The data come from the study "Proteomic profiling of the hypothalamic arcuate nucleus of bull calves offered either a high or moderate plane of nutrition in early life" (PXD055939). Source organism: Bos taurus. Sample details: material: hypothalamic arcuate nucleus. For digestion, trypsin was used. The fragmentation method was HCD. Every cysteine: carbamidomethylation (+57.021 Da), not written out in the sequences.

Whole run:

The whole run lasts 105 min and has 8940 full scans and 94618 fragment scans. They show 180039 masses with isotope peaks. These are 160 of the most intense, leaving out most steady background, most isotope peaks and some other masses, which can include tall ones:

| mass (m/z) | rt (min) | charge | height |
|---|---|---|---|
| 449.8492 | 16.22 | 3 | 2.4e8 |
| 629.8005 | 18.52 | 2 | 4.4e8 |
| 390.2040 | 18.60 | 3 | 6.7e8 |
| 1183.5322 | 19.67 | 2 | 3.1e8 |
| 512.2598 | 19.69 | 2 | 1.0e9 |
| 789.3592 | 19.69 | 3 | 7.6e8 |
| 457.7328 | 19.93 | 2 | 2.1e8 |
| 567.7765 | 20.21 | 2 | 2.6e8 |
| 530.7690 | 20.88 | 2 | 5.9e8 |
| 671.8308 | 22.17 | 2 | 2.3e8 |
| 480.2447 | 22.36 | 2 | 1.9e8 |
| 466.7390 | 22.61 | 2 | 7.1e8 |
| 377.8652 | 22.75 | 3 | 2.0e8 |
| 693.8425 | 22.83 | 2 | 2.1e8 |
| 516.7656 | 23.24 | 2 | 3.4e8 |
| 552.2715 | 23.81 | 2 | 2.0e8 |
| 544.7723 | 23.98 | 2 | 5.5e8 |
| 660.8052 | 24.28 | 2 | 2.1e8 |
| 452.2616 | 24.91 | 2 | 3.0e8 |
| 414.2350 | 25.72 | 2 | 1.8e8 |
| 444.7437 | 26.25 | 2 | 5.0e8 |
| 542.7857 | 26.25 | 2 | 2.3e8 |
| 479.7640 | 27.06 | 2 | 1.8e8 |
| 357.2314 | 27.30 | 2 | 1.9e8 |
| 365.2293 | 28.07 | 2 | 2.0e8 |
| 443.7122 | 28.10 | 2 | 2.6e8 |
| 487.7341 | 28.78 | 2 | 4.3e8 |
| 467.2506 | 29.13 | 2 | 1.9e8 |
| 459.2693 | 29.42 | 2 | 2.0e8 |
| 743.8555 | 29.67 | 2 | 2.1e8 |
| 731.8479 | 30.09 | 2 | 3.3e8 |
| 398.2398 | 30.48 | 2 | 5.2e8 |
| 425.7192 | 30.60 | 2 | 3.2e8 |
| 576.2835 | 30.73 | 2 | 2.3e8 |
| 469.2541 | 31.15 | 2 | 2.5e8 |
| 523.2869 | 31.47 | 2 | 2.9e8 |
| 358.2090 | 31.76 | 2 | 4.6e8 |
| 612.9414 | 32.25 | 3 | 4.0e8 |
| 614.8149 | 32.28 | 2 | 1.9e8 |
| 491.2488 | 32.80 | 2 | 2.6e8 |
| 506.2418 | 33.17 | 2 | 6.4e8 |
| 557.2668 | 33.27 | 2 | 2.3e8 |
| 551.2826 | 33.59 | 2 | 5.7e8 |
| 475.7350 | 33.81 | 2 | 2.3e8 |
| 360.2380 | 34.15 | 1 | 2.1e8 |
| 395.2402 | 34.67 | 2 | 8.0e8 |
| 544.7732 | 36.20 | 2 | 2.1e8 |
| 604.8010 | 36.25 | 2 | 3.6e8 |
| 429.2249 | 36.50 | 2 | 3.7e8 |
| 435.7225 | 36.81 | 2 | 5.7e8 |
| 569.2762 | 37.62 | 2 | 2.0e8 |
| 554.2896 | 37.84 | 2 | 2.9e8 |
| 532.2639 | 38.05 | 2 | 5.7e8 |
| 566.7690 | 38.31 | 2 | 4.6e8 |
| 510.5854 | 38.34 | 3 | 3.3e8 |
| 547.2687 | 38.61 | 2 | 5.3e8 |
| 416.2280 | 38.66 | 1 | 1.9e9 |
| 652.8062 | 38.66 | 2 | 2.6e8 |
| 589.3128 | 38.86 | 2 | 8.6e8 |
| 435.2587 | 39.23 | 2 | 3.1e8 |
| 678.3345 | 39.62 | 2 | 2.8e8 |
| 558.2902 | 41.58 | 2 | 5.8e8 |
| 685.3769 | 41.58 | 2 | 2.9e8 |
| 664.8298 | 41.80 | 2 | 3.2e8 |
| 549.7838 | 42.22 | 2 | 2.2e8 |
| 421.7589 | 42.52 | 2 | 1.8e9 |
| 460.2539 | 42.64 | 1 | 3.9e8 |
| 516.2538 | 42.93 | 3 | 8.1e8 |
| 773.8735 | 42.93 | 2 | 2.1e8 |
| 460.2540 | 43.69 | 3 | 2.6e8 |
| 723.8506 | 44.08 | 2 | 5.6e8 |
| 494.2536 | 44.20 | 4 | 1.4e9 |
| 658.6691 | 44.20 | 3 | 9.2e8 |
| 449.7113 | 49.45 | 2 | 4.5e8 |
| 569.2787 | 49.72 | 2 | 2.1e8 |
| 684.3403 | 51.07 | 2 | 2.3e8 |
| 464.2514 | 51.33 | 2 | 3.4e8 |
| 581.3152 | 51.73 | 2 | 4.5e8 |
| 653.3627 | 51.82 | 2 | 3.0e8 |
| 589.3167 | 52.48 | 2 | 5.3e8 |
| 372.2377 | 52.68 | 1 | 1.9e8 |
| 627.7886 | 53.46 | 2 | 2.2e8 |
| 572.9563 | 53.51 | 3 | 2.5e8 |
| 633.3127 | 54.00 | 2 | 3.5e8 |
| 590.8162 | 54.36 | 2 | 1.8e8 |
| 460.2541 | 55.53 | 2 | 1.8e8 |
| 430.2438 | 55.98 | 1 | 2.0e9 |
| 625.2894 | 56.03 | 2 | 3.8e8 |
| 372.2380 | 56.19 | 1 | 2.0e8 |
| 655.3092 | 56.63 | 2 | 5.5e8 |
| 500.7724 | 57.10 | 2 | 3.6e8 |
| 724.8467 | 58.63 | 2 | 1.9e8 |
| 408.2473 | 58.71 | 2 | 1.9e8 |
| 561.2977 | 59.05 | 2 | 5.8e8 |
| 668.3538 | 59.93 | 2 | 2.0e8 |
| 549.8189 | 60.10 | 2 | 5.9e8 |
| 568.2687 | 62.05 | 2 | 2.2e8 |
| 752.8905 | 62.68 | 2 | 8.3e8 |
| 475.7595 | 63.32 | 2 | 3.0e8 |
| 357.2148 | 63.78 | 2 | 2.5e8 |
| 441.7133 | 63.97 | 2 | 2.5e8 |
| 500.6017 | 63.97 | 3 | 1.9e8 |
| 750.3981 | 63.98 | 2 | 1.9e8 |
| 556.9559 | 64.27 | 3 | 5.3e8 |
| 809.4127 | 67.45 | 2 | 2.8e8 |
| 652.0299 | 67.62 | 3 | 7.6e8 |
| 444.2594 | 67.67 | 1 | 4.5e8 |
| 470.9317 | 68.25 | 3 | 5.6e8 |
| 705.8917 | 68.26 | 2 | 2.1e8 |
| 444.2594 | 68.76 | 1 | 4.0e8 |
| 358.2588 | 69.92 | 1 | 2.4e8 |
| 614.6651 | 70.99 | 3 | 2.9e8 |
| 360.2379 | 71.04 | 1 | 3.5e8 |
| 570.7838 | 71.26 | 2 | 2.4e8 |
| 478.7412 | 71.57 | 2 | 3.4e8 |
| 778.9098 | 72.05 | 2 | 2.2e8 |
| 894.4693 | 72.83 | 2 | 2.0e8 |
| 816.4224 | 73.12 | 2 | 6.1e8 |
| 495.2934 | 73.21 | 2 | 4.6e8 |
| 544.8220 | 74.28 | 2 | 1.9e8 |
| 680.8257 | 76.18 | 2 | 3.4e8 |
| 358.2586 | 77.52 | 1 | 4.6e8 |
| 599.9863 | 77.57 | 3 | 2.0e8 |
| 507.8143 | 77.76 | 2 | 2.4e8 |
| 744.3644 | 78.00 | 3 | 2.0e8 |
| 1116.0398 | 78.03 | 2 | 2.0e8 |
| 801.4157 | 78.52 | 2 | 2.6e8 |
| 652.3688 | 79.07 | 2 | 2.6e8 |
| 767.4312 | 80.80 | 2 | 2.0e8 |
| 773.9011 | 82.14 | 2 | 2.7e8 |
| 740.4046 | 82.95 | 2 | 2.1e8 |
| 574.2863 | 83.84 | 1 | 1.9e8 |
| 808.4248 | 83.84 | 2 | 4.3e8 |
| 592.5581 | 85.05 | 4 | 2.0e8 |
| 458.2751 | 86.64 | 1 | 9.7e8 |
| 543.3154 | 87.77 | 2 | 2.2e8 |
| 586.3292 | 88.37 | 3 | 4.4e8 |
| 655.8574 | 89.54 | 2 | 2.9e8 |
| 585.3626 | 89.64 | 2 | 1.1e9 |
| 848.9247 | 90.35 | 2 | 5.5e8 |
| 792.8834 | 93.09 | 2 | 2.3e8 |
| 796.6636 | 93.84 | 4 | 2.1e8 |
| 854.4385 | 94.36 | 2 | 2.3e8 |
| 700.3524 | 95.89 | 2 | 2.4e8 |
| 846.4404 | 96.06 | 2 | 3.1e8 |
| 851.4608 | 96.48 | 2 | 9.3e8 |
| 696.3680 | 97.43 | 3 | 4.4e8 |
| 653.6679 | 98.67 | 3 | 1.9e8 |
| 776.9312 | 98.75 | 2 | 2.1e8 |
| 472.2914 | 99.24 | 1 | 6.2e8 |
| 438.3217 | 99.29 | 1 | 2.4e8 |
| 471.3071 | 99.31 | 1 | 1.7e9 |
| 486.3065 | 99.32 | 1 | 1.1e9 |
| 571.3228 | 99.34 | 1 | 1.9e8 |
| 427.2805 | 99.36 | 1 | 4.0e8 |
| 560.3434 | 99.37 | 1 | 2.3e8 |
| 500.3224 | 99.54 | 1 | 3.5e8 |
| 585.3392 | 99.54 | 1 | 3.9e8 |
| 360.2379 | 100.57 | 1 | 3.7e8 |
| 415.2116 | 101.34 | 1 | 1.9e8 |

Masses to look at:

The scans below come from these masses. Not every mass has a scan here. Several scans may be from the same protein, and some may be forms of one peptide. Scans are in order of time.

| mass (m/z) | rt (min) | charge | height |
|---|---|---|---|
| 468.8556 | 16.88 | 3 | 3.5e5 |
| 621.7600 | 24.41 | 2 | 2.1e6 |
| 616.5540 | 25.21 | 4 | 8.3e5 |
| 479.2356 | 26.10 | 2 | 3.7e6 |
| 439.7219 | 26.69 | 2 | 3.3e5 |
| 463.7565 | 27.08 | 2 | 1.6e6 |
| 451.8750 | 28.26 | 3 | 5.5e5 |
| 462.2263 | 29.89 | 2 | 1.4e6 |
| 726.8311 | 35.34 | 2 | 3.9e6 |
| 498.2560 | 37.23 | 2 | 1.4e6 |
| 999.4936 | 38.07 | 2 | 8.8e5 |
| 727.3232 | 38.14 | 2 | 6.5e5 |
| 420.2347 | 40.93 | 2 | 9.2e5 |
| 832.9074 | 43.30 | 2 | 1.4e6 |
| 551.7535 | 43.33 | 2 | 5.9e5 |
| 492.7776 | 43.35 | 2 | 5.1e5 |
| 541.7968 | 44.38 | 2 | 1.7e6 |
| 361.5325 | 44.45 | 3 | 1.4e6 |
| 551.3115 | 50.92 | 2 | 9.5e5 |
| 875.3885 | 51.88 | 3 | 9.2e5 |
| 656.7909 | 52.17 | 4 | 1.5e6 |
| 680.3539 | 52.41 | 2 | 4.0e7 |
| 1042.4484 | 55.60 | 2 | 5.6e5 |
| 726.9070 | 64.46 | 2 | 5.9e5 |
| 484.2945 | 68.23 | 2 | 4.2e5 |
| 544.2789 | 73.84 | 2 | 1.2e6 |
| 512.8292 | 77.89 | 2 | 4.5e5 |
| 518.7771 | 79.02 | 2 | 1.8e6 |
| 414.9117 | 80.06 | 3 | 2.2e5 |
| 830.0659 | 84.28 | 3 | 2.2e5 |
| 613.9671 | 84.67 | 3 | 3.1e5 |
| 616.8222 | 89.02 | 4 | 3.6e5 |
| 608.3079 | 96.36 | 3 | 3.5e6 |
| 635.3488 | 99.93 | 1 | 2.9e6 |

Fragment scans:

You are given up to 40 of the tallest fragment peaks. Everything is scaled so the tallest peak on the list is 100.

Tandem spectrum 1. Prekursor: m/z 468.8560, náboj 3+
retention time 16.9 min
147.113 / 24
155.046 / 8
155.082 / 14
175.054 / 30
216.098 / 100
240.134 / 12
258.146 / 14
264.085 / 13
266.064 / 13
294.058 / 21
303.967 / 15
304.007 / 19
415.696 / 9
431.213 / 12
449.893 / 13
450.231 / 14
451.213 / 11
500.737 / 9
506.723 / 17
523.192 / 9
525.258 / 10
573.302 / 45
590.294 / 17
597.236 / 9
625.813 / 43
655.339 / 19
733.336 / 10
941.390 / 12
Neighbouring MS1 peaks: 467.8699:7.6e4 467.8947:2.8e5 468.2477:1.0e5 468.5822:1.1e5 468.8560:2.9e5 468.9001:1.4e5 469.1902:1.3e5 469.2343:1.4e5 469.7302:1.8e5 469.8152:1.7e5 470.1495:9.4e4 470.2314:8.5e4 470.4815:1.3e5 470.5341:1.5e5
What each peak is: none made
Top candidate: no reliable match

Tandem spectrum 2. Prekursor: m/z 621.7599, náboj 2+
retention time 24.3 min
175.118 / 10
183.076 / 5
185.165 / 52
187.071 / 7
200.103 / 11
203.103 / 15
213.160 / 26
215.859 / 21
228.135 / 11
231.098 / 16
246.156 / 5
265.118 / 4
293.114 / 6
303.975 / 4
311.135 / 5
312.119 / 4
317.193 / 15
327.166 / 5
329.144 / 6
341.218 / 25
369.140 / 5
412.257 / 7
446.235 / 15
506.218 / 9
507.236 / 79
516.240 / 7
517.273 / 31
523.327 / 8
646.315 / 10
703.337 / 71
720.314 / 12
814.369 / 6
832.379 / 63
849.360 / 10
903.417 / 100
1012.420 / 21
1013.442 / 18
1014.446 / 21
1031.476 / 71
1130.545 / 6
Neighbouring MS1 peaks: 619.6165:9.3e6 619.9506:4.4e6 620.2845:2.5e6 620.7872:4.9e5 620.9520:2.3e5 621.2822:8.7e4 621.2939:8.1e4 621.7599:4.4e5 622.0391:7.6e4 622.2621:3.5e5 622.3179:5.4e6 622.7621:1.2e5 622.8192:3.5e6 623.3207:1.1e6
What each peak is:
175.118: y1
203.103: a2
231.098: b2
506.218: y4
720.314: y6
849.360: y7
1012.420: y8
Top candidate: TEYEVDSEDR (prob. 90%)
From: Basigin (BSG, F6RFP6)
Probable second peptide in the scan: IVQAEGEAEAAR, charge 2, m/z 622.32; its peaks: b2 213.160, y2 246.156, y3 317.193, b3 341.218, b4 412.257, y4 446.235, y5 517.273, y6 646.315, y7 703.337, y8 832.379, y9 903.417, y10 1031.476, y11 1130.545

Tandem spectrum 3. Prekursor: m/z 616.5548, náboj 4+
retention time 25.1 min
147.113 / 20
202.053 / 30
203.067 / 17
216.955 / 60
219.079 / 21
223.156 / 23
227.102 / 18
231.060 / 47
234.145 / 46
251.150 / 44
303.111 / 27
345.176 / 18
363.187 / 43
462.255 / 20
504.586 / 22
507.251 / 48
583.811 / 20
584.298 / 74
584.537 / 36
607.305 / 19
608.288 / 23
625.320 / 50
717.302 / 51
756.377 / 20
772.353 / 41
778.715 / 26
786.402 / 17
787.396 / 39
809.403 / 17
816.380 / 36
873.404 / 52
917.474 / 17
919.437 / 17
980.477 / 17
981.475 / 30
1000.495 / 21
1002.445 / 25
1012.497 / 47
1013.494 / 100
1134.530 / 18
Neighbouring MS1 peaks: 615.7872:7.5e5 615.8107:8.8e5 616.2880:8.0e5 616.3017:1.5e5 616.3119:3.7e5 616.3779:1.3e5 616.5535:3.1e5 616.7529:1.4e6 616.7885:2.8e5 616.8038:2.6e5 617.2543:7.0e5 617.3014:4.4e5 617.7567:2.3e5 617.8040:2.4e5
What each peak is: none made
Top candidate: unidentified

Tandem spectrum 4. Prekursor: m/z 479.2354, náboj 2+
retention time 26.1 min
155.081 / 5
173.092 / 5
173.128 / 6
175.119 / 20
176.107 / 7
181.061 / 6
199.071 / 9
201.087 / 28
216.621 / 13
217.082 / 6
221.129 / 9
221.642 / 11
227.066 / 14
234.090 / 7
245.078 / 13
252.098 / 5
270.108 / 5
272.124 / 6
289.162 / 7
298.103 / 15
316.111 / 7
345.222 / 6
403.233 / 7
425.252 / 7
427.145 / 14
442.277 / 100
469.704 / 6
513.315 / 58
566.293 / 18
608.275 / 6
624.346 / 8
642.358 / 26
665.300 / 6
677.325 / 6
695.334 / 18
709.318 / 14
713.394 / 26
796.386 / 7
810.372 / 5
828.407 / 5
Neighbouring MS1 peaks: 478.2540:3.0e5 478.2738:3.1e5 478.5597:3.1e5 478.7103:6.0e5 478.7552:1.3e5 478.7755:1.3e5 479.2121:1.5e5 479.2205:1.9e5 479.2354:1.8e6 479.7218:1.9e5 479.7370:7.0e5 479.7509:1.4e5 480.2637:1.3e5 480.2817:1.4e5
What each peak is:
155.081: internal-PG
173.092: internal-AE-CO
175.119: y1
201.087: internal-AE
217.082: a2
221.642: y4++
227.066: b2-H2O
245.078: b2
272.124: internal-AEA
298.103: b3-H2O
316.111: b3
345.222: y3
425.252: y4-NH3
427.145: b4-H2O
442.277: y4
513.315: y5
624.346: y6-H2O
642.358: y6
713.394: y7
Top candidate: EDAEAPGLR (prob. 99%)
From: Hepatoma-derived growth factor (HDGF, Q9XSK7)
Probable second peptide in the scan: CTEYLDR, charge 2, m/z 478.71; its peaks: y3 403.233, y4 566.293, y5 695.334, y6 796.386

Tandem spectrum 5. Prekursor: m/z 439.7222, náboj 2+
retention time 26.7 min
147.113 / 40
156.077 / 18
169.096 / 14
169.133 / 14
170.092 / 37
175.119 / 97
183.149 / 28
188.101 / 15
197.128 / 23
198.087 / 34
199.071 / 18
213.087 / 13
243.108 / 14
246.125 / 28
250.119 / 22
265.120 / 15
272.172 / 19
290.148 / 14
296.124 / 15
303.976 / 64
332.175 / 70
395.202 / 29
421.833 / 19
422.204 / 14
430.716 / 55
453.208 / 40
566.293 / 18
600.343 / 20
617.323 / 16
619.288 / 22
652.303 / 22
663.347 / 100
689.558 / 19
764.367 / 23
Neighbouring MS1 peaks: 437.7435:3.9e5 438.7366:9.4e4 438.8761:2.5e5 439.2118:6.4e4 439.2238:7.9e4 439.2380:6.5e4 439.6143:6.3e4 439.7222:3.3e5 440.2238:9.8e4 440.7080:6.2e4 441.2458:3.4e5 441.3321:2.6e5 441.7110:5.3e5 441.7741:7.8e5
What each peak is:
175.119: y1
188.101: a2
198.087: b2-H2O
199.071: b2-NH3
290.148: y2
296.124: b3-NH3
332.175: y5++
430.716: p-H2O++
453.208: y3
566.293: y4
663.347: y5
Top candidate: QSPLYDR (prob. 99%)
From: Xyloside xylosyltransferase 1 (XXYLT1, Q1RMU6)

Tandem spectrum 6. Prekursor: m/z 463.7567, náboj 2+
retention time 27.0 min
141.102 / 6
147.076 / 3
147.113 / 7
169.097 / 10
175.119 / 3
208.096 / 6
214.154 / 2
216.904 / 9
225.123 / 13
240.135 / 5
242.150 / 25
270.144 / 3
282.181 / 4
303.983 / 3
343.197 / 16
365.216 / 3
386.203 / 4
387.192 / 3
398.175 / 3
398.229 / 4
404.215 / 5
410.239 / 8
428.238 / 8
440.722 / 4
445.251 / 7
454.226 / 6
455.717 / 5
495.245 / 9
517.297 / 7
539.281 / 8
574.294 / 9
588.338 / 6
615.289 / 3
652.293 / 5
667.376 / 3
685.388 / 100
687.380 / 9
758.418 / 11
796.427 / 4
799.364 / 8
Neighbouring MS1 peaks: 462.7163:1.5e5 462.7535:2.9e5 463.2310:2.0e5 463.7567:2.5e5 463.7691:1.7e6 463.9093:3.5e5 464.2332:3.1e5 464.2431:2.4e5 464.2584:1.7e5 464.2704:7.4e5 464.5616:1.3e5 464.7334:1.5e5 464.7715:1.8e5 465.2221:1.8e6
What each peak is:
141.102: a2
169.097: b2
175.119: y1
240.135: b3
428.238: y9++
445.251: y5
574.294: y6
687.380: y7
758.418: y8
Top candidate: APALEAAGAR (prob. 99%)
From: Transmembrane protein 157 (FAM174A, G3MYS9)

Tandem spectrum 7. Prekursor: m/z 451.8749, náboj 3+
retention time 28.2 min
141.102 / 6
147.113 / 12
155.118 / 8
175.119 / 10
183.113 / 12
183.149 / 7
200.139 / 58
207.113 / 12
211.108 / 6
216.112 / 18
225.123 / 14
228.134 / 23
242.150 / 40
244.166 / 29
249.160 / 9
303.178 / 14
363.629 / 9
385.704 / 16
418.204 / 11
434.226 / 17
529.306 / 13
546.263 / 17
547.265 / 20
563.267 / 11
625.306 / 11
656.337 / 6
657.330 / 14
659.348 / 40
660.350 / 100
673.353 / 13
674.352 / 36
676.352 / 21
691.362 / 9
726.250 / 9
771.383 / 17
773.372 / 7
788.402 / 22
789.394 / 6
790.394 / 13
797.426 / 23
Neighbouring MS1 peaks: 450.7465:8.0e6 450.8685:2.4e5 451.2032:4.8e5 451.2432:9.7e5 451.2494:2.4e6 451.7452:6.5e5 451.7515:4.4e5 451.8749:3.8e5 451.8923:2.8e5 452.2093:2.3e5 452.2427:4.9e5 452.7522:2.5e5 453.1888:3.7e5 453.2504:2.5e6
What each peak is:
147.113: y1
363.629: b6++
529.306: y5
726.250: b6
Top candidate: PCHSDEVPDGIK (prob. 45%)
From: ERO1-like protein alpha (ERO1A, A5PJN2), if the peptide is right

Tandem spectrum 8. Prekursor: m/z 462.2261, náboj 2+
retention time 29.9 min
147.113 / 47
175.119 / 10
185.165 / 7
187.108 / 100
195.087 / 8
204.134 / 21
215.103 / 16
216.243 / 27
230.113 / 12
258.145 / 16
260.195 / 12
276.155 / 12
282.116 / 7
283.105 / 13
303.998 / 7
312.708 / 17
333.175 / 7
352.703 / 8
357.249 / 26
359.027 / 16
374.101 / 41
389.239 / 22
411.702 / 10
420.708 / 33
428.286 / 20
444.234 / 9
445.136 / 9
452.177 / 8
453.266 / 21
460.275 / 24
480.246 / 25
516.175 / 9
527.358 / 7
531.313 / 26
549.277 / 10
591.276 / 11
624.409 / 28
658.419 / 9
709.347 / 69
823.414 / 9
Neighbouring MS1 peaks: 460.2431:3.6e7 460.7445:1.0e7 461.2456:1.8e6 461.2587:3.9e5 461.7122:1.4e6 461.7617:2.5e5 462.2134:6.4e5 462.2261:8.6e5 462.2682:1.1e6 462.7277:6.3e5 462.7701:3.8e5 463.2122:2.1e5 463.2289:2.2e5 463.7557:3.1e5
What each peak is:
147.113: y1
187.108: a2
204.134: y2
215.103: b2
333.175: y3
480.246: y4
591.276: b5
709.347: y6
Top candidate: DVTQFEGK (prob. 99%)
From: Queuosine 5'-phosphate N-glycosylase/hydrolase (QNG1, Q1JP73)

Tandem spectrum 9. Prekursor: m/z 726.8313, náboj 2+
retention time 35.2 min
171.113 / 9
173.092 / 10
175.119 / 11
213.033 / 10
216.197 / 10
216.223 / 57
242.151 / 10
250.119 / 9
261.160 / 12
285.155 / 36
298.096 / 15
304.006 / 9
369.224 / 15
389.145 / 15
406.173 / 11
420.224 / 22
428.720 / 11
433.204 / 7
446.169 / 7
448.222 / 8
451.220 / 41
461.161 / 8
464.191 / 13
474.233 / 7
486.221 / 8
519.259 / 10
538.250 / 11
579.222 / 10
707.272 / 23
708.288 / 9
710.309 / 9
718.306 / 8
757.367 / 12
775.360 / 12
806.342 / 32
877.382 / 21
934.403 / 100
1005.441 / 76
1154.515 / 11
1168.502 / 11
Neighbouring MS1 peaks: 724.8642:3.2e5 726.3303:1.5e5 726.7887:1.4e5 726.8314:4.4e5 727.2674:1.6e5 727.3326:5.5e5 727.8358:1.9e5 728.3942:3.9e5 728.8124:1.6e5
What each peak is:
171.113: b2
175.119: y1
285.155: b3
406.173: internal-GNYA
420.224: a4
448.222: b4
464.191: y3
519.259: b5
579.222: y4
707.272: y5
806.342: y6
877.382: y7
934.403: y8
1005.441: y9
1168.502: y10
Top candidate: LGNYAGAVQDCER (prob. 99%)
From: Small glutamine-rich tetratricopeptide repeat-containing protein alpha (SGTA, Q32LM2)

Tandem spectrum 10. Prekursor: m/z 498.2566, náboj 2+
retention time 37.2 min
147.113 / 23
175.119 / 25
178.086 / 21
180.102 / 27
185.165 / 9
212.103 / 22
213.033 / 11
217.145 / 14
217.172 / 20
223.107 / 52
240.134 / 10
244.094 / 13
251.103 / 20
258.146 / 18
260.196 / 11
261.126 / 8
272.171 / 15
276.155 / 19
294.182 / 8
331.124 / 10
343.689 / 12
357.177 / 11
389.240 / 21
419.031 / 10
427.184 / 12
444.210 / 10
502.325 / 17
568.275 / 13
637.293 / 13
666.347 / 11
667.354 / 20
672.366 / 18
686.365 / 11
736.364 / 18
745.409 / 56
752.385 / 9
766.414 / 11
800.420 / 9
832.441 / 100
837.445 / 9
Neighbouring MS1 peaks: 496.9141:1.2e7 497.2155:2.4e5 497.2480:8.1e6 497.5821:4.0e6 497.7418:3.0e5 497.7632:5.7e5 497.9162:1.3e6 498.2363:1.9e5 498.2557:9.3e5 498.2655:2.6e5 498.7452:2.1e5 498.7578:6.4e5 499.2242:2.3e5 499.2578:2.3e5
What each peak is:
147.113: y1
223.107: a2
244.094: internal-NE
251.103: b2
258.146: y2-H2O
276.155: y2
331.124: internal-SNE
357.177: internal-NEL
389.240: y3
444.210: internal-SNEL
502.325: y4
745.409: y6
832.441: y7
Top candidate: YSNELLEK (prob. 99%)
From: Queuosine 5'-phosphate N-glycosylase/hydrolase (QNG1, Q1JP73)

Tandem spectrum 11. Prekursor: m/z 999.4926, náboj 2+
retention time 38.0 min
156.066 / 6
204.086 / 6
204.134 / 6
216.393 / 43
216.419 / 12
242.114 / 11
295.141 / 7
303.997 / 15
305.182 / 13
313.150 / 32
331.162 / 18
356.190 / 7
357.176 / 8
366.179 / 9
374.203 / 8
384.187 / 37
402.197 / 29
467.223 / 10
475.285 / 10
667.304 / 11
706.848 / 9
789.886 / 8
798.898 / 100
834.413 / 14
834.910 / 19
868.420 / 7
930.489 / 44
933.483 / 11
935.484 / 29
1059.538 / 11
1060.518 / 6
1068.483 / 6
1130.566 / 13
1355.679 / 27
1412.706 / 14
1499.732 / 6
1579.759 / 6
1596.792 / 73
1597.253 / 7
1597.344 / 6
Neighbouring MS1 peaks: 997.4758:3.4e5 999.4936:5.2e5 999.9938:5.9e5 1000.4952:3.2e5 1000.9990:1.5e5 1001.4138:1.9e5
What each peak is:
204.134: y2
242.114: b3-H2O
305.182: y3
313.150: b4-H2O
331.162: b4
374.203: a5
384.187: b5-H2O
402.197: b5
467.223: internal-PSGPGA
475.285: y5
706.848: y15++
789.886: y17-H2O++
798.898: y17++
834.413: y18++
834.910: y18++ iso1
868.420: b11
930.489: y9
1059.538: y10
1068.483: b13
1130.566: y11
1355.679: y14
1412.706: y15
1499.732: y16
1579.759: y17-NH3
1596.792: y17
Top candidate: SATAAPSGPGAAEPTQEGLTGK (prob. 99%)
From: Bassoon presynaptic cytomatrix protein (BSN, E1BMN9)

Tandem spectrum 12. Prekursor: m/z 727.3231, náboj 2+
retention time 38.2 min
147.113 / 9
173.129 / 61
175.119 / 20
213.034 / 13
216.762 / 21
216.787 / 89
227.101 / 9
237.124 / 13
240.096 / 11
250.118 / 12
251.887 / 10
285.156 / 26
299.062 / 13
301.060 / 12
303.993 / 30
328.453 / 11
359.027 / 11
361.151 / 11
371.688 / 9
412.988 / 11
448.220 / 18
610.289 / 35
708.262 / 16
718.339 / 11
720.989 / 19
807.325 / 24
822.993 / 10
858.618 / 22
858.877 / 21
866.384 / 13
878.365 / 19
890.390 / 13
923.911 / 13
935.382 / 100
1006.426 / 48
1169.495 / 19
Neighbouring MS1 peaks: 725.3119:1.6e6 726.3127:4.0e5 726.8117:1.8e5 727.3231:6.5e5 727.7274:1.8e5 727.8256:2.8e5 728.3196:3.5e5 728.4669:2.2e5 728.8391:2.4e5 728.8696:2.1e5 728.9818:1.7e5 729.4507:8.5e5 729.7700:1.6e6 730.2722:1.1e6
Compared with scan 9, the neutral mass is about 0.98 Da heavier. The peaks in common include scan 9's b3, b4 and y1. Shifted by that mass: scan 9's y5 to 708.262, y6 to 807.325, y7 to 878.365, y8 to 935.382, y9 to 1006.426.
What each peak is:
175.119: y1
285.156: b3
448.220: b4
708.262: y5
807.325: y6
878.365: y7
935.382: y8
1006.426: y9
1169.495: y10
Top candidate: LGNYAGAVQ(deam)DCER (prob. 95%)
From: Small glutamine-rich tetratricopeptide repeat-containing protein alpha (SGTA, Q32LM2)

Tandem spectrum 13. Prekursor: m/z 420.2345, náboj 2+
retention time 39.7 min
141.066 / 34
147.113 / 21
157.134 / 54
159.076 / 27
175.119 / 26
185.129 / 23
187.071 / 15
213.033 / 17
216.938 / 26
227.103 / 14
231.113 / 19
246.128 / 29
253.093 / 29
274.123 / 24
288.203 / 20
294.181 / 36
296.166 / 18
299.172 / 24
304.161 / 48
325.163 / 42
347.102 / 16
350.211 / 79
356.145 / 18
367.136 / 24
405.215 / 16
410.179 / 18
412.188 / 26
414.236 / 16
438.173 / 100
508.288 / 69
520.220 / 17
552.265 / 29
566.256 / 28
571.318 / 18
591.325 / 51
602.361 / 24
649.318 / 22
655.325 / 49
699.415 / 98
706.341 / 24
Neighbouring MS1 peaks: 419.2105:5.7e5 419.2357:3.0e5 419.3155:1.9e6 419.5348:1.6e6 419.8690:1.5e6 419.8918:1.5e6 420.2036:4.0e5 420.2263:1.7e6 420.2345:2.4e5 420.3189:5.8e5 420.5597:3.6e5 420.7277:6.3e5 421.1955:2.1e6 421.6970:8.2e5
What each peak is:
175.119: y1
288.203: y2
299.172: y5++
552.265: b5
Top candidate: ELPPDLR (prob. 90%)
From: Small glutamine-rich tetratricopeptide repeat-containing protein alpha (SGTA, Q32LM2)
Probable second peptide in the scan: DHGGALGPEEFK, charge 3, m/z 419.53; its peaks: y1 147.113, b2 253.093, y2 294.181, b4 367.136, b5 438.173, y5 649.318, y6 706.341

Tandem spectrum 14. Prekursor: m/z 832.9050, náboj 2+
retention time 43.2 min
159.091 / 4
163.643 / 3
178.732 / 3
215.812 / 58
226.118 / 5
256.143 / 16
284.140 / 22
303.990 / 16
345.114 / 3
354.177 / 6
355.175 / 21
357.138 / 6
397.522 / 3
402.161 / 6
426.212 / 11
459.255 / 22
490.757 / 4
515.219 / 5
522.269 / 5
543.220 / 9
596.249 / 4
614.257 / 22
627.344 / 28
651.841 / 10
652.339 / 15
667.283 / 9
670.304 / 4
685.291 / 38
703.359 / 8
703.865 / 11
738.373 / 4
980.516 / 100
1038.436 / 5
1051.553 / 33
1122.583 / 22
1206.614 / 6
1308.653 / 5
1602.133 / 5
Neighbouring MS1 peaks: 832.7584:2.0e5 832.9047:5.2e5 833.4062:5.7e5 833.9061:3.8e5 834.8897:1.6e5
What each peak is:
159.091: imm W
226.118: internal-PQ
256.143: internal-PW-CO
284.140: internal-PW
354.177: internal-PQQ
355.175: internal-PWA
357.138: b4
426.212: internal-PWAA
459.255: y5
490.757: y10++
515.219: a5
522.269: internal-PQQPA
543.220: b5
596.249: b6-H2O
614.257: b6
627.344: y7
667.283: b7-H2O
685.291: b7
703.359: y14++
703.865: y14++ iso1
738.373: y8-NH3
980.516: y10
1051.553: y11
1122.583: y12
1308.653: y13
Top candidate: GSDPWAAPQQPAPSAGK (prob. 90%)
From: Epsin 2 (EPN2, A0A3Q1MSK9)

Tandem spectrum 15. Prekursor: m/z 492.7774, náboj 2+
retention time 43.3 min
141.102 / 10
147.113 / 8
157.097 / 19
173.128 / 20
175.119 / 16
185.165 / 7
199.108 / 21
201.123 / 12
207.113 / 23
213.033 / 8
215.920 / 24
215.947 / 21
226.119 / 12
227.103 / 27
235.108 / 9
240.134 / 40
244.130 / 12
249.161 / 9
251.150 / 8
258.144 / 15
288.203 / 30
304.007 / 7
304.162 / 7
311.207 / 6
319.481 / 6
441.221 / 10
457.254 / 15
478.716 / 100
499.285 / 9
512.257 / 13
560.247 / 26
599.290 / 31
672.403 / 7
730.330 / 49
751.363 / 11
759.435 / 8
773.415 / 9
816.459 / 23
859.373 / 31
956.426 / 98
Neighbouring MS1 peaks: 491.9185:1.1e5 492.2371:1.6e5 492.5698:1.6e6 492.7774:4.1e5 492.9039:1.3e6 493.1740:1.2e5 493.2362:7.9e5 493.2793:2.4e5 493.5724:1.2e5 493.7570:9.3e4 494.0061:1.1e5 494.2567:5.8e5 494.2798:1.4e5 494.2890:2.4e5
What each peak is:
141.102: a2
175.119: y1
226.119: b3
288.203: y2
457.254: y9++
672.403: y6
759.435: y7
816.459: y8
Top candidate: APGSAVVDLR (prob. 90%)
From: Bassoon presynaptic cytomatrix protein (BSN, E1BMN9)

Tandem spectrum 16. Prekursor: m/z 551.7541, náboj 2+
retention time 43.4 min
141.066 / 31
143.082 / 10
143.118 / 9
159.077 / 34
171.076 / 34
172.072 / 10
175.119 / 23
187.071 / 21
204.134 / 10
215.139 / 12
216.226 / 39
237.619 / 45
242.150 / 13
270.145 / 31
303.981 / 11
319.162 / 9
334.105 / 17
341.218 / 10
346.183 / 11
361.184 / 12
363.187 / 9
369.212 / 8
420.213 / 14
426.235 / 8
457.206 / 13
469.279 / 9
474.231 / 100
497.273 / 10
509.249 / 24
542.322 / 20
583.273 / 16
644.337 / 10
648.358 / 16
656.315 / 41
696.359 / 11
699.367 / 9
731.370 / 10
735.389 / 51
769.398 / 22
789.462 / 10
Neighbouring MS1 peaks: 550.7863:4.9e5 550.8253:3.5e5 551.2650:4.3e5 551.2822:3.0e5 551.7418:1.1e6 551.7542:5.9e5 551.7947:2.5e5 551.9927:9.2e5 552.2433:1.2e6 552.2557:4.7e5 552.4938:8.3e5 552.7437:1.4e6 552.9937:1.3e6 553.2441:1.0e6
What each peak is:
159.077: a2
175.119: y1
187.071: b2
334.105: b3
346.183: y3
509.249: y4
656.315: y5
769.398: y6
Top candidate: GEM(ox)LFYGNR (prob. 99%)
From: Queuosine 5'-phosphate N-glycosylase/hydrolase (QNG1, Q1JP73)

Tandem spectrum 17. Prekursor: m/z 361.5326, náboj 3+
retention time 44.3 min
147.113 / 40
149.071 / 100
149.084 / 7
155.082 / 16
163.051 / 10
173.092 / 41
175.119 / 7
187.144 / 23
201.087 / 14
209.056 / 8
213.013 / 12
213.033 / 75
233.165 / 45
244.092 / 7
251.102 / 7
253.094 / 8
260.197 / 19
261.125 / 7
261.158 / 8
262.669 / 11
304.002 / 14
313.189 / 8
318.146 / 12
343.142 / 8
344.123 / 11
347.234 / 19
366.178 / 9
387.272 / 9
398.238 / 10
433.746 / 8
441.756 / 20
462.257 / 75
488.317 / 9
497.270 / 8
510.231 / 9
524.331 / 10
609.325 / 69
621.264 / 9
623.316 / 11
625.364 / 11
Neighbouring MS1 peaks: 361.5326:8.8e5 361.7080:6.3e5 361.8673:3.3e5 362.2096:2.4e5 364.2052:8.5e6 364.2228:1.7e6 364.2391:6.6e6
What each peak is:
147.113: y1
173.092: a2
187.144: y3++
201.087: b2
260.197: y2
313.189: y5++
366.178: internal-LHD
398.238: y7++
441.756: y8++
497.270: y9-H2O++
625.364: y5
Top candidate: AESGLHDILK (prob. 99%)
From: Protein THEM6 (THEM6, A6H707)

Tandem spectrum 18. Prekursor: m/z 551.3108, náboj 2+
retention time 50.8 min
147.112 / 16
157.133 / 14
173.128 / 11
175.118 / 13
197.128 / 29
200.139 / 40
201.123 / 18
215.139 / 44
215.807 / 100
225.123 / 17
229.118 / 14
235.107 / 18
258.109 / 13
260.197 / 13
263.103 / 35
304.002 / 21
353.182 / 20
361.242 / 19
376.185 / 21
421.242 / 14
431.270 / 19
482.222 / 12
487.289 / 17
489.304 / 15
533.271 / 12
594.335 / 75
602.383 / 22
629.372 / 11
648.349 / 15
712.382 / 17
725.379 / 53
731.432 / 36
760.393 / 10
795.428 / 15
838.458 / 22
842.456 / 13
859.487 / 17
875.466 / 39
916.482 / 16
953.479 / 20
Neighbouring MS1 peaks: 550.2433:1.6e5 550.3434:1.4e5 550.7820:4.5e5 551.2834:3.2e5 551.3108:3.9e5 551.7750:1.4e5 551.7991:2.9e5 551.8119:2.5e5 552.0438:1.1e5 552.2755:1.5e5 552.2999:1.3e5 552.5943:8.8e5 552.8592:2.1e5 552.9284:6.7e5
What each peak is:
147.112: y1
215.139: a2
225.123: b2-H2O
260.197: y2
353.182: b3-H2O
361.242: y3
421.242: y7-H2O++
482.222: b4-H2O
489.304: y4
602.383: y5
731.432: y6
842.456: y7-NH3
859.487: y7
Top candidate: ELQELQTLK (prob. 99%)
From: Bassoon presynaptic cytomatrix protein (BSN, E1BMN9)

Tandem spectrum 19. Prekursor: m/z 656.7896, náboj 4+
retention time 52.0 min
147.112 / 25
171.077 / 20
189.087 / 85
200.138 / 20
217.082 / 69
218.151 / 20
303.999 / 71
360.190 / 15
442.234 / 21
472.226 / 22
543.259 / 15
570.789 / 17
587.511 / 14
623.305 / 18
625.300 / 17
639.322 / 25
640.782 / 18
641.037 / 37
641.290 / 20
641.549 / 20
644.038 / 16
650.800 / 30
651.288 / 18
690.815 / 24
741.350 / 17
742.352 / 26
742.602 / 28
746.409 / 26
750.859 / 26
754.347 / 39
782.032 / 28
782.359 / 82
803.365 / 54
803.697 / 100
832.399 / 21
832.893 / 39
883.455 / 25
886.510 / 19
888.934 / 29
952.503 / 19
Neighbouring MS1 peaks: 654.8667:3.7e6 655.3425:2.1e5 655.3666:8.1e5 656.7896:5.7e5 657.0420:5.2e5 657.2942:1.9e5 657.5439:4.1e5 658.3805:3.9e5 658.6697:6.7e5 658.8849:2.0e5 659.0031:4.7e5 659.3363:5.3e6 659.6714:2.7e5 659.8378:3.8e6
What each peak is:
147.112: y1
189.087: a2
200.138: y2-H2O
217.082: b2
218.151: y2
442.234: y8++
570.789: y11++
650.800: y12++
742.352: y14-NH3++
746.409: y7
750.859: y14++
754.347: y20+++
803.365: y21+++
803.697: y21+++ iso1
832.399: y15++
883.455: y8
888.934: y16++
Top candidate: SEM(ox)EM(ox)AHLYSLCDAAHAQTEVAK (prob. 99%)
From: Mitochondrial import receptor subunit TOM70 (TOMM70, Q08E34)

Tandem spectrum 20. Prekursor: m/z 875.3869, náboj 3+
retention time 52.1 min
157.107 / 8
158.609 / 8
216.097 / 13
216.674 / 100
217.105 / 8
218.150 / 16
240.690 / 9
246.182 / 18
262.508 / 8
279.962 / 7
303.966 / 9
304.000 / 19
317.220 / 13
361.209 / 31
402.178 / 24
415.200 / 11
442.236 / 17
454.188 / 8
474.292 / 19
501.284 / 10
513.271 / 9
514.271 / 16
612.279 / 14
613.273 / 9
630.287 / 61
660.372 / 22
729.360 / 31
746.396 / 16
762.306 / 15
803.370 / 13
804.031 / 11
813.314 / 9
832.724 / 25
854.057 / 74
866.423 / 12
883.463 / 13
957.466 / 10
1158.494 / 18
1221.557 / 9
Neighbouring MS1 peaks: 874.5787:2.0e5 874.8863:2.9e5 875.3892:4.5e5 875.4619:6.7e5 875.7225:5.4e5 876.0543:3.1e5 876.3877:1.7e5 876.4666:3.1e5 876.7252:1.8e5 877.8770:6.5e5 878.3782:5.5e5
Same neutral mass as scan 19, in a different charge state and at about the same time. Recurring here: scan 19's y2, y7, y8 and y8++.
What each peak is:
218.150: y2
317.220: y3
442.236: y8++
513.271: y10++
746.396: y7
854.057: p-CH4SO+++
883.463: y8
957.466: y17++
Top candidate: SEM(ox)EM(ox)AHLYSLCDAAHAQTEVAK (prob. 90%)
From: Mitochondrial import receptor subunit TOM70 (TOMM70, Q08E34)

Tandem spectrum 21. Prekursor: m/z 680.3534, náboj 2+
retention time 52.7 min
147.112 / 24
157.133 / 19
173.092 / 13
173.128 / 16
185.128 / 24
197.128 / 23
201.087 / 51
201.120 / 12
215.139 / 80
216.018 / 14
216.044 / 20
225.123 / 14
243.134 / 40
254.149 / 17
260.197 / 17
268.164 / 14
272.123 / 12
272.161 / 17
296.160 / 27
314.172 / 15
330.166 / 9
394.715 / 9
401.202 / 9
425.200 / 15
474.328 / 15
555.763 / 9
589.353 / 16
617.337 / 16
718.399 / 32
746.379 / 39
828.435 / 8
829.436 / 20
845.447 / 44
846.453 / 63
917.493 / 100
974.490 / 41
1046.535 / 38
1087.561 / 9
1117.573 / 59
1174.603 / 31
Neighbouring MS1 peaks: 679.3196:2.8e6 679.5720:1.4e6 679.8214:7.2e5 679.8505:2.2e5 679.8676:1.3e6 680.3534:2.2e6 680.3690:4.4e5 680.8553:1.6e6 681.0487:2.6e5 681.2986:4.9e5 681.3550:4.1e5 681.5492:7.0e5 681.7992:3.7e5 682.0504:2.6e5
What each peak is:
147.112: y1
157.133: internal-LA-CO
173.092: internal-AE-CO
185.128: internal-LA
201.087: internal-AE
215.139: a2
225.123: b2-H2O
243.134: b2
260.197: y2
272.123: internal-AEA
296.160: b3-H2O
314.172: b3
330.166: internal-DTI
425.200: b4-H2O
474.328: y4
589.353: y5
718.399: y6
829.436: y7-NH3
846.453: y7
917.493: y8
1046.535: y9
1117.573: y10
Top candidate: ELAEAQEDTILK (prob. 99%)
From: ATP synthase F(0) complex subunit e, mitochondrial (ATP5ME, Q00361)

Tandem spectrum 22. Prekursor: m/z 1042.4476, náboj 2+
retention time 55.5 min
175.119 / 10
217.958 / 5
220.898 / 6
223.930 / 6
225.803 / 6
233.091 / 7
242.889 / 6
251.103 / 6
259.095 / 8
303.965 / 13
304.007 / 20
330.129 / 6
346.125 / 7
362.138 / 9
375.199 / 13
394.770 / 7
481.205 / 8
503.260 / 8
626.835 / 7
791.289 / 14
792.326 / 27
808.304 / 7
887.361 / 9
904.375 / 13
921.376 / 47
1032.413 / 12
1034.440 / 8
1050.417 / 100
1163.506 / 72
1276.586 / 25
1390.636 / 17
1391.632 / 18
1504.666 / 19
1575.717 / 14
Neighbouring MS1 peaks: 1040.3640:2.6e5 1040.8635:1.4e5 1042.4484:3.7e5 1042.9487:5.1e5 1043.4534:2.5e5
What each peak is:
175.119: y1
233.091: b2-H2O
251.103: b2
259.095: internal-EE
330.129: internal-EEA
346.125: internal-SEE
362.138: b3-H2O
375.199: y3
503.260: y4
791.289: b7-NH3
792.326: y6
808.304: b7
904.375: b8-NH3
921.376: y7
1032.413: y8-H2O
1050.417: y8
1163.506: b10
1276.586: y10
1390.636: y11
1391.632: y11 iso1
1504.666: y12
1575.717: y13
Top candidate: YSEEANNLIEECEQAER (prob. 99%)
From: ERO1-like protein alpha (ERO1A, A5PJN2)

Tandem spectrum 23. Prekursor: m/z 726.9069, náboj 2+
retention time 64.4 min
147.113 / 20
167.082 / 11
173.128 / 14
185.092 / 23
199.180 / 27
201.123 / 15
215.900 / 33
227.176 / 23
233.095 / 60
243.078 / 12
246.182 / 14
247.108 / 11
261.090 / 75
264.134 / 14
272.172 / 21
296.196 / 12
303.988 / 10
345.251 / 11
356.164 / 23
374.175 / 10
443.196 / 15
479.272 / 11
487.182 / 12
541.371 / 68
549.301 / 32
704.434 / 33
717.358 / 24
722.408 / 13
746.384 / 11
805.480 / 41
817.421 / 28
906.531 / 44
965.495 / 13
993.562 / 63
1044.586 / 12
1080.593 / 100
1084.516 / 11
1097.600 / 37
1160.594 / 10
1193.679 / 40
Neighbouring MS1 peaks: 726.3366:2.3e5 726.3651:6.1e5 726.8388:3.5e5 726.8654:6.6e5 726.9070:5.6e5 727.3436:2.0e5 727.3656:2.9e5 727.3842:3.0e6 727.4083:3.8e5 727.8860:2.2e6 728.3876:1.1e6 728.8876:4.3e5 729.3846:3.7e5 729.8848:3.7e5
What each peak is:
147.113: y1
199.180: a2
227.176: b2
549.301: y10++
1097.600: y10
Top candidate: LLEPAQVQQLADK (prob. 90%)
From: Xyloside xylosyltransferase 1 (XXYLT1, Q1RMU6)
Probable second peptide in the scan: EMLSSTTYPVVVK, charge 2, m/z 727.38; its peaks: y2 246.182, b2 261.090, y3 345.251, b3 374.175, y5 541.371, y6 704.434, y7 805.480, y8 906.531, y9 993.562, y10 1080.593, y11 1193.679

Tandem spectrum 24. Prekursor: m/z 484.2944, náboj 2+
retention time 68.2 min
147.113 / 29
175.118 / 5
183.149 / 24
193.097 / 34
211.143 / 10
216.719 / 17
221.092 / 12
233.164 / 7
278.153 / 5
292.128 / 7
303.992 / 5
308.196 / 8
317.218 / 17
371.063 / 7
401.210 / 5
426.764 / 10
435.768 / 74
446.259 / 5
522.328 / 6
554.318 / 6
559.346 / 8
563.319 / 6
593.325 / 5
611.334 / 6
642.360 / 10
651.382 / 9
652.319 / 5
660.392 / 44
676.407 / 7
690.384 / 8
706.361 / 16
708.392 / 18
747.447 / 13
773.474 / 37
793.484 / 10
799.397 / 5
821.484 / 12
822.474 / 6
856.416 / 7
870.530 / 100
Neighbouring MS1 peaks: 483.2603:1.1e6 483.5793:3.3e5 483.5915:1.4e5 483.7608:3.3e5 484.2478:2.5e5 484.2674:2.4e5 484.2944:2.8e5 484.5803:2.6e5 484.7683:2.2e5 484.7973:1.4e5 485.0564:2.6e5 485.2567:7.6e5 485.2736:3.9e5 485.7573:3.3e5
What each peak is:
147.113: y1
183.149: internal-PL-CO
211.143: internal-PL
308.196: b3
317.218: y3
426.764: y8-H2O++
435.768: y8++
446.259: y4
522.328: b5
554.318: internal-PLTLE
559.346: y5
660.392: y6
690.384: b7-H2O
708.392: b7
773.474: y7
793.484: a8
821.484: b8
870.530: y8
Top candidate: PPLTLEGIK (prob. 99%)
From: Acyl carrier protein, mitochondrial (NDUFAB1, P52505)

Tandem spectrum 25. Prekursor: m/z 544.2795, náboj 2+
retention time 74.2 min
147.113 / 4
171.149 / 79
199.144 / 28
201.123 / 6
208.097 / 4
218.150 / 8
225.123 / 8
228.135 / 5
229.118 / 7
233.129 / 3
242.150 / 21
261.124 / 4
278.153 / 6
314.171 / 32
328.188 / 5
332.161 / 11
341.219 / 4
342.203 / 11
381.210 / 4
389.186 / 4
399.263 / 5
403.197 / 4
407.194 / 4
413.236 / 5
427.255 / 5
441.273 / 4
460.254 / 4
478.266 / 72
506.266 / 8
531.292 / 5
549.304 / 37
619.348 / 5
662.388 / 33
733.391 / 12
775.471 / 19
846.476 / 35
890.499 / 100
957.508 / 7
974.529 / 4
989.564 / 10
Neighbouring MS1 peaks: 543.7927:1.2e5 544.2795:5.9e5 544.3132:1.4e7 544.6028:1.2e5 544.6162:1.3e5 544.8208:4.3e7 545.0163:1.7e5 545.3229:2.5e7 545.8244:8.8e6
What each peak is: none made
Top candidate: none found
Part of the spectrum fits: VVDLLAPYAK, charge 2, m/z 544.82; its peaks: y1 147.113, b2 199.144, y2 218.150, b3 314.171, b4 427.255, y4 478.266, y5 549.304, y6 662.388, y7 775.471, y8 890.499, y9 989.564

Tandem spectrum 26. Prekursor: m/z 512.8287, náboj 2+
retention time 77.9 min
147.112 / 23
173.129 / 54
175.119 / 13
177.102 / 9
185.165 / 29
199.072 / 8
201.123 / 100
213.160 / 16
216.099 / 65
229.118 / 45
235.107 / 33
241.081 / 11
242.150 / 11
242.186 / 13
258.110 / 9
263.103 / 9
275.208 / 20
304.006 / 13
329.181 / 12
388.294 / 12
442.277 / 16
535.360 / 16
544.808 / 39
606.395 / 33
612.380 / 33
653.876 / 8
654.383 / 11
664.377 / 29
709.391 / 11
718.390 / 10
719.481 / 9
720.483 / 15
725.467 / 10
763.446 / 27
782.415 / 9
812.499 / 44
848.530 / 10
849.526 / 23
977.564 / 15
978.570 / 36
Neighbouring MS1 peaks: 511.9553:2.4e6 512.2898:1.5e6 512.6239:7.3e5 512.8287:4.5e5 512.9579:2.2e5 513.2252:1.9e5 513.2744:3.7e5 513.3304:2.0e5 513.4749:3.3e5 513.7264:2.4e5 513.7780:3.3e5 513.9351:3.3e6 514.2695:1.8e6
What each peak is:
175.119: y1
185.165: a2
213.160: b2
442.277: y4
612.380: y6
725.467: y7
812.499: y8
Top candidate: VLSIGLPVAR (prob. 85%)
From: Protein MON2 homolog (MON2, A0AAA9T6Y7)
Probable second peptide in the scan: VESLQEEIAFLKK, charge 3, m/z 511.96; its peaks: y1 147.112, b2 229.118, y2 275.208, y3 388.294, y4 535.360, y5 606.395, y6 719.481, y8 977.564

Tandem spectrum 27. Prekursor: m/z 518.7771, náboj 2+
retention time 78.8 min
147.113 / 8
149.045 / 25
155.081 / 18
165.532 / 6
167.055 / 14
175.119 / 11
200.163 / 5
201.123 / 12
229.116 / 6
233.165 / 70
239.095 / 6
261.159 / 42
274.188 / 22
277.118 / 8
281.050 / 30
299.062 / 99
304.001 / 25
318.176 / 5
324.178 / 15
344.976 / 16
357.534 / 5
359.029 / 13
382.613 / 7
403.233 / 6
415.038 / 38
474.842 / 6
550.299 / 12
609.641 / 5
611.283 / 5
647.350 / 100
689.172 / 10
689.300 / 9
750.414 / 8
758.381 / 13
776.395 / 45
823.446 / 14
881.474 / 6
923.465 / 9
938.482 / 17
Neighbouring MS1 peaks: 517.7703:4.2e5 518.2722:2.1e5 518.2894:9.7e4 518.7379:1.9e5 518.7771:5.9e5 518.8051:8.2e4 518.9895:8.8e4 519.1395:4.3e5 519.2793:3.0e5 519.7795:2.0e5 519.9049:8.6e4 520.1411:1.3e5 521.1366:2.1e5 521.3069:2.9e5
What each peak is:
175.119: y1
233.165: a2
261.159: b2
274.188: y2
277.118: internal-FE
324.178: y5++
403.233: y3
550.299: y4
647.350: y5
758.381: y6-H2O
776.395: y6
923.465: y7
Top candidate: LFEPFEVR (prob. 99%)
From: Protein THEM6 (THEM6, A6H707)

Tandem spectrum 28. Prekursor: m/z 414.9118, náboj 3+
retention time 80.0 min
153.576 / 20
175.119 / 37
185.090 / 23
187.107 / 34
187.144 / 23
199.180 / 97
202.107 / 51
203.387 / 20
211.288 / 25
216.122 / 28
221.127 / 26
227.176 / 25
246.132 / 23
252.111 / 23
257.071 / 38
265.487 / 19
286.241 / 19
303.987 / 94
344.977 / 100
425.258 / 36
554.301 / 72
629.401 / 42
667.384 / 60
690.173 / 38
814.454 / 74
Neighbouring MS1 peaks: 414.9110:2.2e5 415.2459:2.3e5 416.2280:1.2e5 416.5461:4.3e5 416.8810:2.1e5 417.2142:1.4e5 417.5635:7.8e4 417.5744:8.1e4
What each peak is:
175.119: y1
199.180: a2
227.176: b2
425.258: y3
554.301: y4
667.384: y5
814.454: y6
Top candidate: LITTFLELHR (prob. 99%)
From: Cytochrome b-245 chaperone 1 (CYBC1, Q3SZM3)

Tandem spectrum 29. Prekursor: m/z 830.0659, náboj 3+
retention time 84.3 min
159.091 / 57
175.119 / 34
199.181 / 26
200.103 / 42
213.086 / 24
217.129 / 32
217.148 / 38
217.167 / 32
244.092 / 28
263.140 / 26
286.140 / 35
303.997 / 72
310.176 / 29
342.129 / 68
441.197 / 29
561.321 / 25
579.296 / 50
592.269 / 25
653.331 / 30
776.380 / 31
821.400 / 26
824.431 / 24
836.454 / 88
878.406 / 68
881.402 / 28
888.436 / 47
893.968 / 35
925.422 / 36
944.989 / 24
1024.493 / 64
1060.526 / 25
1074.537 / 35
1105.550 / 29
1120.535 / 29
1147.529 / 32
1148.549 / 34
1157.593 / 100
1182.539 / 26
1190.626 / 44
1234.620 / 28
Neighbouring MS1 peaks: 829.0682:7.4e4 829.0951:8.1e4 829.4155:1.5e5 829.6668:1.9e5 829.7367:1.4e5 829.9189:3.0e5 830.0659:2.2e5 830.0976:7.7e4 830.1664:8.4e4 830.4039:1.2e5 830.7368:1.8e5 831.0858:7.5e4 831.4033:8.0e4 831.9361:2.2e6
What each peak is:
213.086: b2
310.176: y2
342.129: b3
441.197: b4
824.431: y7
836.454: y15++
893.968: y16++
1024.493: y18++
1234.620: y11
Top candidate: DPEVCTDPVQLTTHAMGVNIYK (prob. 90%)
From: Large ribosomal subunit protein mL54 (MRPL54, F1N148)

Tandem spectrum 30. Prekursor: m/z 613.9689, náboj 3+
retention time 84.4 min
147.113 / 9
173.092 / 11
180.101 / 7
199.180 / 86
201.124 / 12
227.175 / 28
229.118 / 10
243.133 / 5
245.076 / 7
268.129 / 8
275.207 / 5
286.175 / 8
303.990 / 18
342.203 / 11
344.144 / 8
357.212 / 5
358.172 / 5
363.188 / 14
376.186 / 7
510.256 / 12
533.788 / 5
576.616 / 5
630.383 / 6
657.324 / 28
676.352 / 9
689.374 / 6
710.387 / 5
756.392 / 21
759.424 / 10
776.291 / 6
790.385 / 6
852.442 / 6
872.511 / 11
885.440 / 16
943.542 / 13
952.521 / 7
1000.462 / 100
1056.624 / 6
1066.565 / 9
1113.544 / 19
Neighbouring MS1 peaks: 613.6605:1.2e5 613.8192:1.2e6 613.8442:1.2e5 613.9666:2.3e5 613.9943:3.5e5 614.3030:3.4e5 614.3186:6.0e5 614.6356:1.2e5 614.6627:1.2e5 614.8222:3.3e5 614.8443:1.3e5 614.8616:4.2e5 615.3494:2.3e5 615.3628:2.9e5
What each peak is:
147.113: y1
275.207: y2
776.291: b6
790.385: y13++
852.442: y7
Top candidate: LM(ox)CPQ(deam)EIVDYIADKK (prob. 50%)
From: Acyl carrier protein, mitochondrial (NDUFAB1, P52505), if the peptide is right

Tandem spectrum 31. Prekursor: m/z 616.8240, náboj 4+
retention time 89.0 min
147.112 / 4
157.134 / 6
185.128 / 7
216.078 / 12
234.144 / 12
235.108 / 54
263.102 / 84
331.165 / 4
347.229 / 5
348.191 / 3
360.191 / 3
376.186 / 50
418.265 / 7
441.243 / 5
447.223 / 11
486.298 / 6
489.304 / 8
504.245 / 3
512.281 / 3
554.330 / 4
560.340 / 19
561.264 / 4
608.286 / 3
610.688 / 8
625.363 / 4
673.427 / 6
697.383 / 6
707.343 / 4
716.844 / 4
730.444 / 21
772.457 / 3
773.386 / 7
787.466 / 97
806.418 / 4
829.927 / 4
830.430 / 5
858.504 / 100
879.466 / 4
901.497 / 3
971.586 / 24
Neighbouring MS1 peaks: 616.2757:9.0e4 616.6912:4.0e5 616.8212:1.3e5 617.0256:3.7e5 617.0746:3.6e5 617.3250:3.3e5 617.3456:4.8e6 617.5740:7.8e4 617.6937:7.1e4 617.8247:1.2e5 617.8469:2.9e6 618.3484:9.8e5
What each peak is:
147.112: y1
608.286: b6
707.343: b7
716.844: y12++
773.386: y13++
806.418: b8
829.927: y14++
830.430: y14++ iso1
879.466: y15++
901.497: b9-H2O
Top candidate: AGHDQVVVLLSDIRDVNVEEEK (prob. 90%)
From: Cytochrome b-245 chaperone 1 (CYBC1, Q3SZM3)
Probable second peptide in the scan: DFLAGGIAAAISK, charge 2, m/z 617.35; its peaks: y2 234.144, b2 263.102, y3 347.229, b3 376.186, y4 418.265, b4 447.223, y5 489.304, b5 504.245, y6 560.340, b6 561.264, y8 730.444, y9 787.466, y10 858.504, y11 971.586

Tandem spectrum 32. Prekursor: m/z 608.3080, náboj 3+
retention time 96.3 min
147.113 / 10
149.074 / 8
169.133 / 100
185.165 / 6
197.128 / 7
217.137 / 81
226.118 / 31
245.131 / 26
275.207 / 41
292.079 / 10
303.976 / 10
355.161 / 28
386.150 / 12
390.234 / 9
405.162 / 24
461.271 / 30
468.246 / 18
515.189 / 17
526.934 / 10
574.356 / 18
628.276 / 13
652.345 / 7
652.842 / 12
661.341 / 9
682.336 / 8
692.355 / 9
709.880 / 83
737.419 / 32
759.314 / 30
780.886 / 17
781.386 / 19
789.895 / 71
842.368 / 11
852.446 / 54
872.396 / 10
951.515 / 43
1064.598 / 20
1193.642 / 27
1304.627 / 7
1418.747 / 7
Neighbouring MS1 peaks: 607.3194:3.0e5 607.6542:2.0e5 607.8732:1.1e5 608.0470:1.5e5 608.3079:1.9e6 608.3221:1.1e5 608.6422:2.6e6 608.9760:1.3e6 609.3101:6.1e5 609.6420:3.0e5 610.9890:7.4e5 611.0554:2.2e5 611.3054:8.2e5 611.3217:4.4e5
What each peak is:
147.113: y1
217.137: a2
226.118: internal-PQ
245.131: b2
275.207: y2
292.079: internal-MC
355.161: internal-PQE
386.150: internal-CPQ
390.234: y3
405.162: b3
461.271: y4
468.246: internal-PQEI
515.189: internal-CPQE
526.934: y13+++
574.356: y5
652.345: y11-H2O++
652.842: y11-NH3++
682.336: internal-PQEIVD
709.880: y12++
737.419: y6
759.314: b6
780.886: y13-H2O++
781.386: y13-NH3++
789.895: y13++
852.446: y7
872.396: b7
951.515: y8
1064.598: y9
1193.642: y10
1418.747: y12
Top candidate: LMCPQEIVDYIADKK (prob. 99%)
From: Acyl carrier protein, mitochondrial (NDUFAB1, P52505)

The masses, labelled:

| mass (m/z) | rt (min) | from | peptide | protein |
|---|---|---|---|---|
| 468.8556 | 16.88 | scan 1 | unknown | - |
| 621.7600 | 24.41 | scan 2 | TEYEVDSEDR | BSG |
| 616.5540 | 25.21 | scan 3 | unknown | - |
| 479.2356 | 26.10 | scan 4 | EDAEAPGLR | HDGF |
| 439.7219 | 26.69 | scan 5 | QSPLYDR | XXYLT1 |
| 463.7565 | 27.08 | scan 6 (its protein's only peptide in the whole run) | APALEAAGAR | FAM174A (rests on one peptide) |
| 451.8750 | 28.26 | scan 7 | PCHSDEVPDGIK (only a guess) | ERO1A, if the peptide is right |
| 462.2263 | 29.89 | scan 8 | DVTQFEGK | QNG1 |
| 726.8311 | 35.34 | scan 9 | LGNYAGAVQDCER | SGTA |
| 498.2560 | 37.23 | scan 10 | YSNELLEK | QNG1 |
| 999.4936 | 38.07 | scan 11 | SATAAPSGPGAAEPTQEGLTGK | BSN |
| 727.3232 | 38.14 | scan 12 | LGNYAGAVQ(deam)DCER | SGTA |
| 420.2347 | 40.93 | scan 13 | ELPPDLR | SGTA |
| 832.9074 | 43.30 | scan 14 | GSDPWAAPQQPAPSAGK | EPN2 |
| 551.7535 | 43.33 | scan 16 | GEM(ox)LFYGNR | QNG1 |
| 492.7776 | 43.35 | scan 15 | APGSAVVDLR | BSN |
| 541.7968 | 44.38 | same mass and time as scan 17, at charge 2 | AESGLHDILK | THEM6 |
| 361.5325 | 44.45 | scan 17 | AESGLHDILK | THEM6 |
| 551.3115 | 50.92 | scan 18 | ELQELQTLK | BSN |
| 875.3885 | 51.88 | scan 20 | SEM(ox)EM(ox)AHLYSLCDAAHAQTEVAK | TOMM70 |
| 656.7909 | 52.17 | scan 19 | SEM(ox)EM(ox)AHLYSLCDAAHAQTEVAK | TOMM70 |
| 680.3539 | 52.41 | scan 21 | ELAEAQEDTILK | ATP5ME |
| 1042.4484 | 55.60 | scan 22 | YSEEANNLIEECEQAER | ERO1A |
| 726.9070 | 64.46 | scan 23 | LLEPAQVQQLADK | XXYLT1 |
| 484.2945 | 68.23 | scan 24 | PPLTLEGIK | NDUFAB1 |
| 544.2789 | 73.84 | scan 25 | unknown | - |
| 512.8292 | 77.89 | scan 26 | VLSIGLPVAR | MON2 |
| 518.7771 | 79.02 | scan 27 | LFEPFEVR | THEM6 |
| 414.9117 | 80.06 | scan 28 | LITTFLELHR | CYBC1 |
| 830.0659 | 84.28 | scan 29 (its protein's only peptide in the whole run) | DPEVCTDPVQLTTHAMGVNIYK | MRPL54 (rests on one peptide) |
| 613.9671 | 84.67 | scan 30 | LM(ox)CPQ(deam)EIVDYIADKK (uncertain) | NDUFAB1, if the peptide is right |
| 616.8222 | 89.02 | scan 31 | AGHDQVVVLLSDIRDVNVEEEK | CYBC1 |
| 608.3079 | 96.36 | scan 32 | LMCPQEIVDYIADKK | NDUFAB1 |
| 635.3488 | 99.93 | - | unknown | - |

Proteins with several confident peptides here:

- Scans 5 and 23: 2 peptides of Xyloside xylosyltransferase 1 (XXYLT1, Q1RMU6). These scans cover residues 302-321 of its 393 residues.
- Scans 8, 10 and 16: 3 peptides of Queuosine 5'-phosphate N-glycosylase/hydrolase (QNG1, Q1JP73). These scans cover residues 194-201, 254-261 and 265-273 of its 341 residues.
- Scans 9, 12 and 13: 2 peptides of Small glutamine-rich tetratricopeptide repeat-containing protein alpha (SGTA, Q32LM2). These scans cover residues 70-76 and 138-150 of its 313 residues.
- Scans 11, 15 and 18: 3 peptides of Bassoon presynaptic cytomatrix protein (BSN, E1BMN9). These scans cover residues 320-341, 1648-1657 and 2401-2409 of its 3914 residues.
- Scans 17 and 27: 2 peptides of Protein THEM6 (THEM6, A6H707). These scans cover residues 113-120 and 197-206 of its 208 residues.
- Scans 24 and 32: 2 peptides of Acyl carrier protein, mitochondrial (NDUFAB1, P52505). These scans cover residues 72-80 and 138-152 of its 156 residues. Scan 30 may belong here too.
- Scans 28 and 31: 2 peptides of Cytochrome b-245 chaperone 1 (CYBC1, Q3SZM3). These scans cover residues 95-116 and 156-165 of its 187 residues.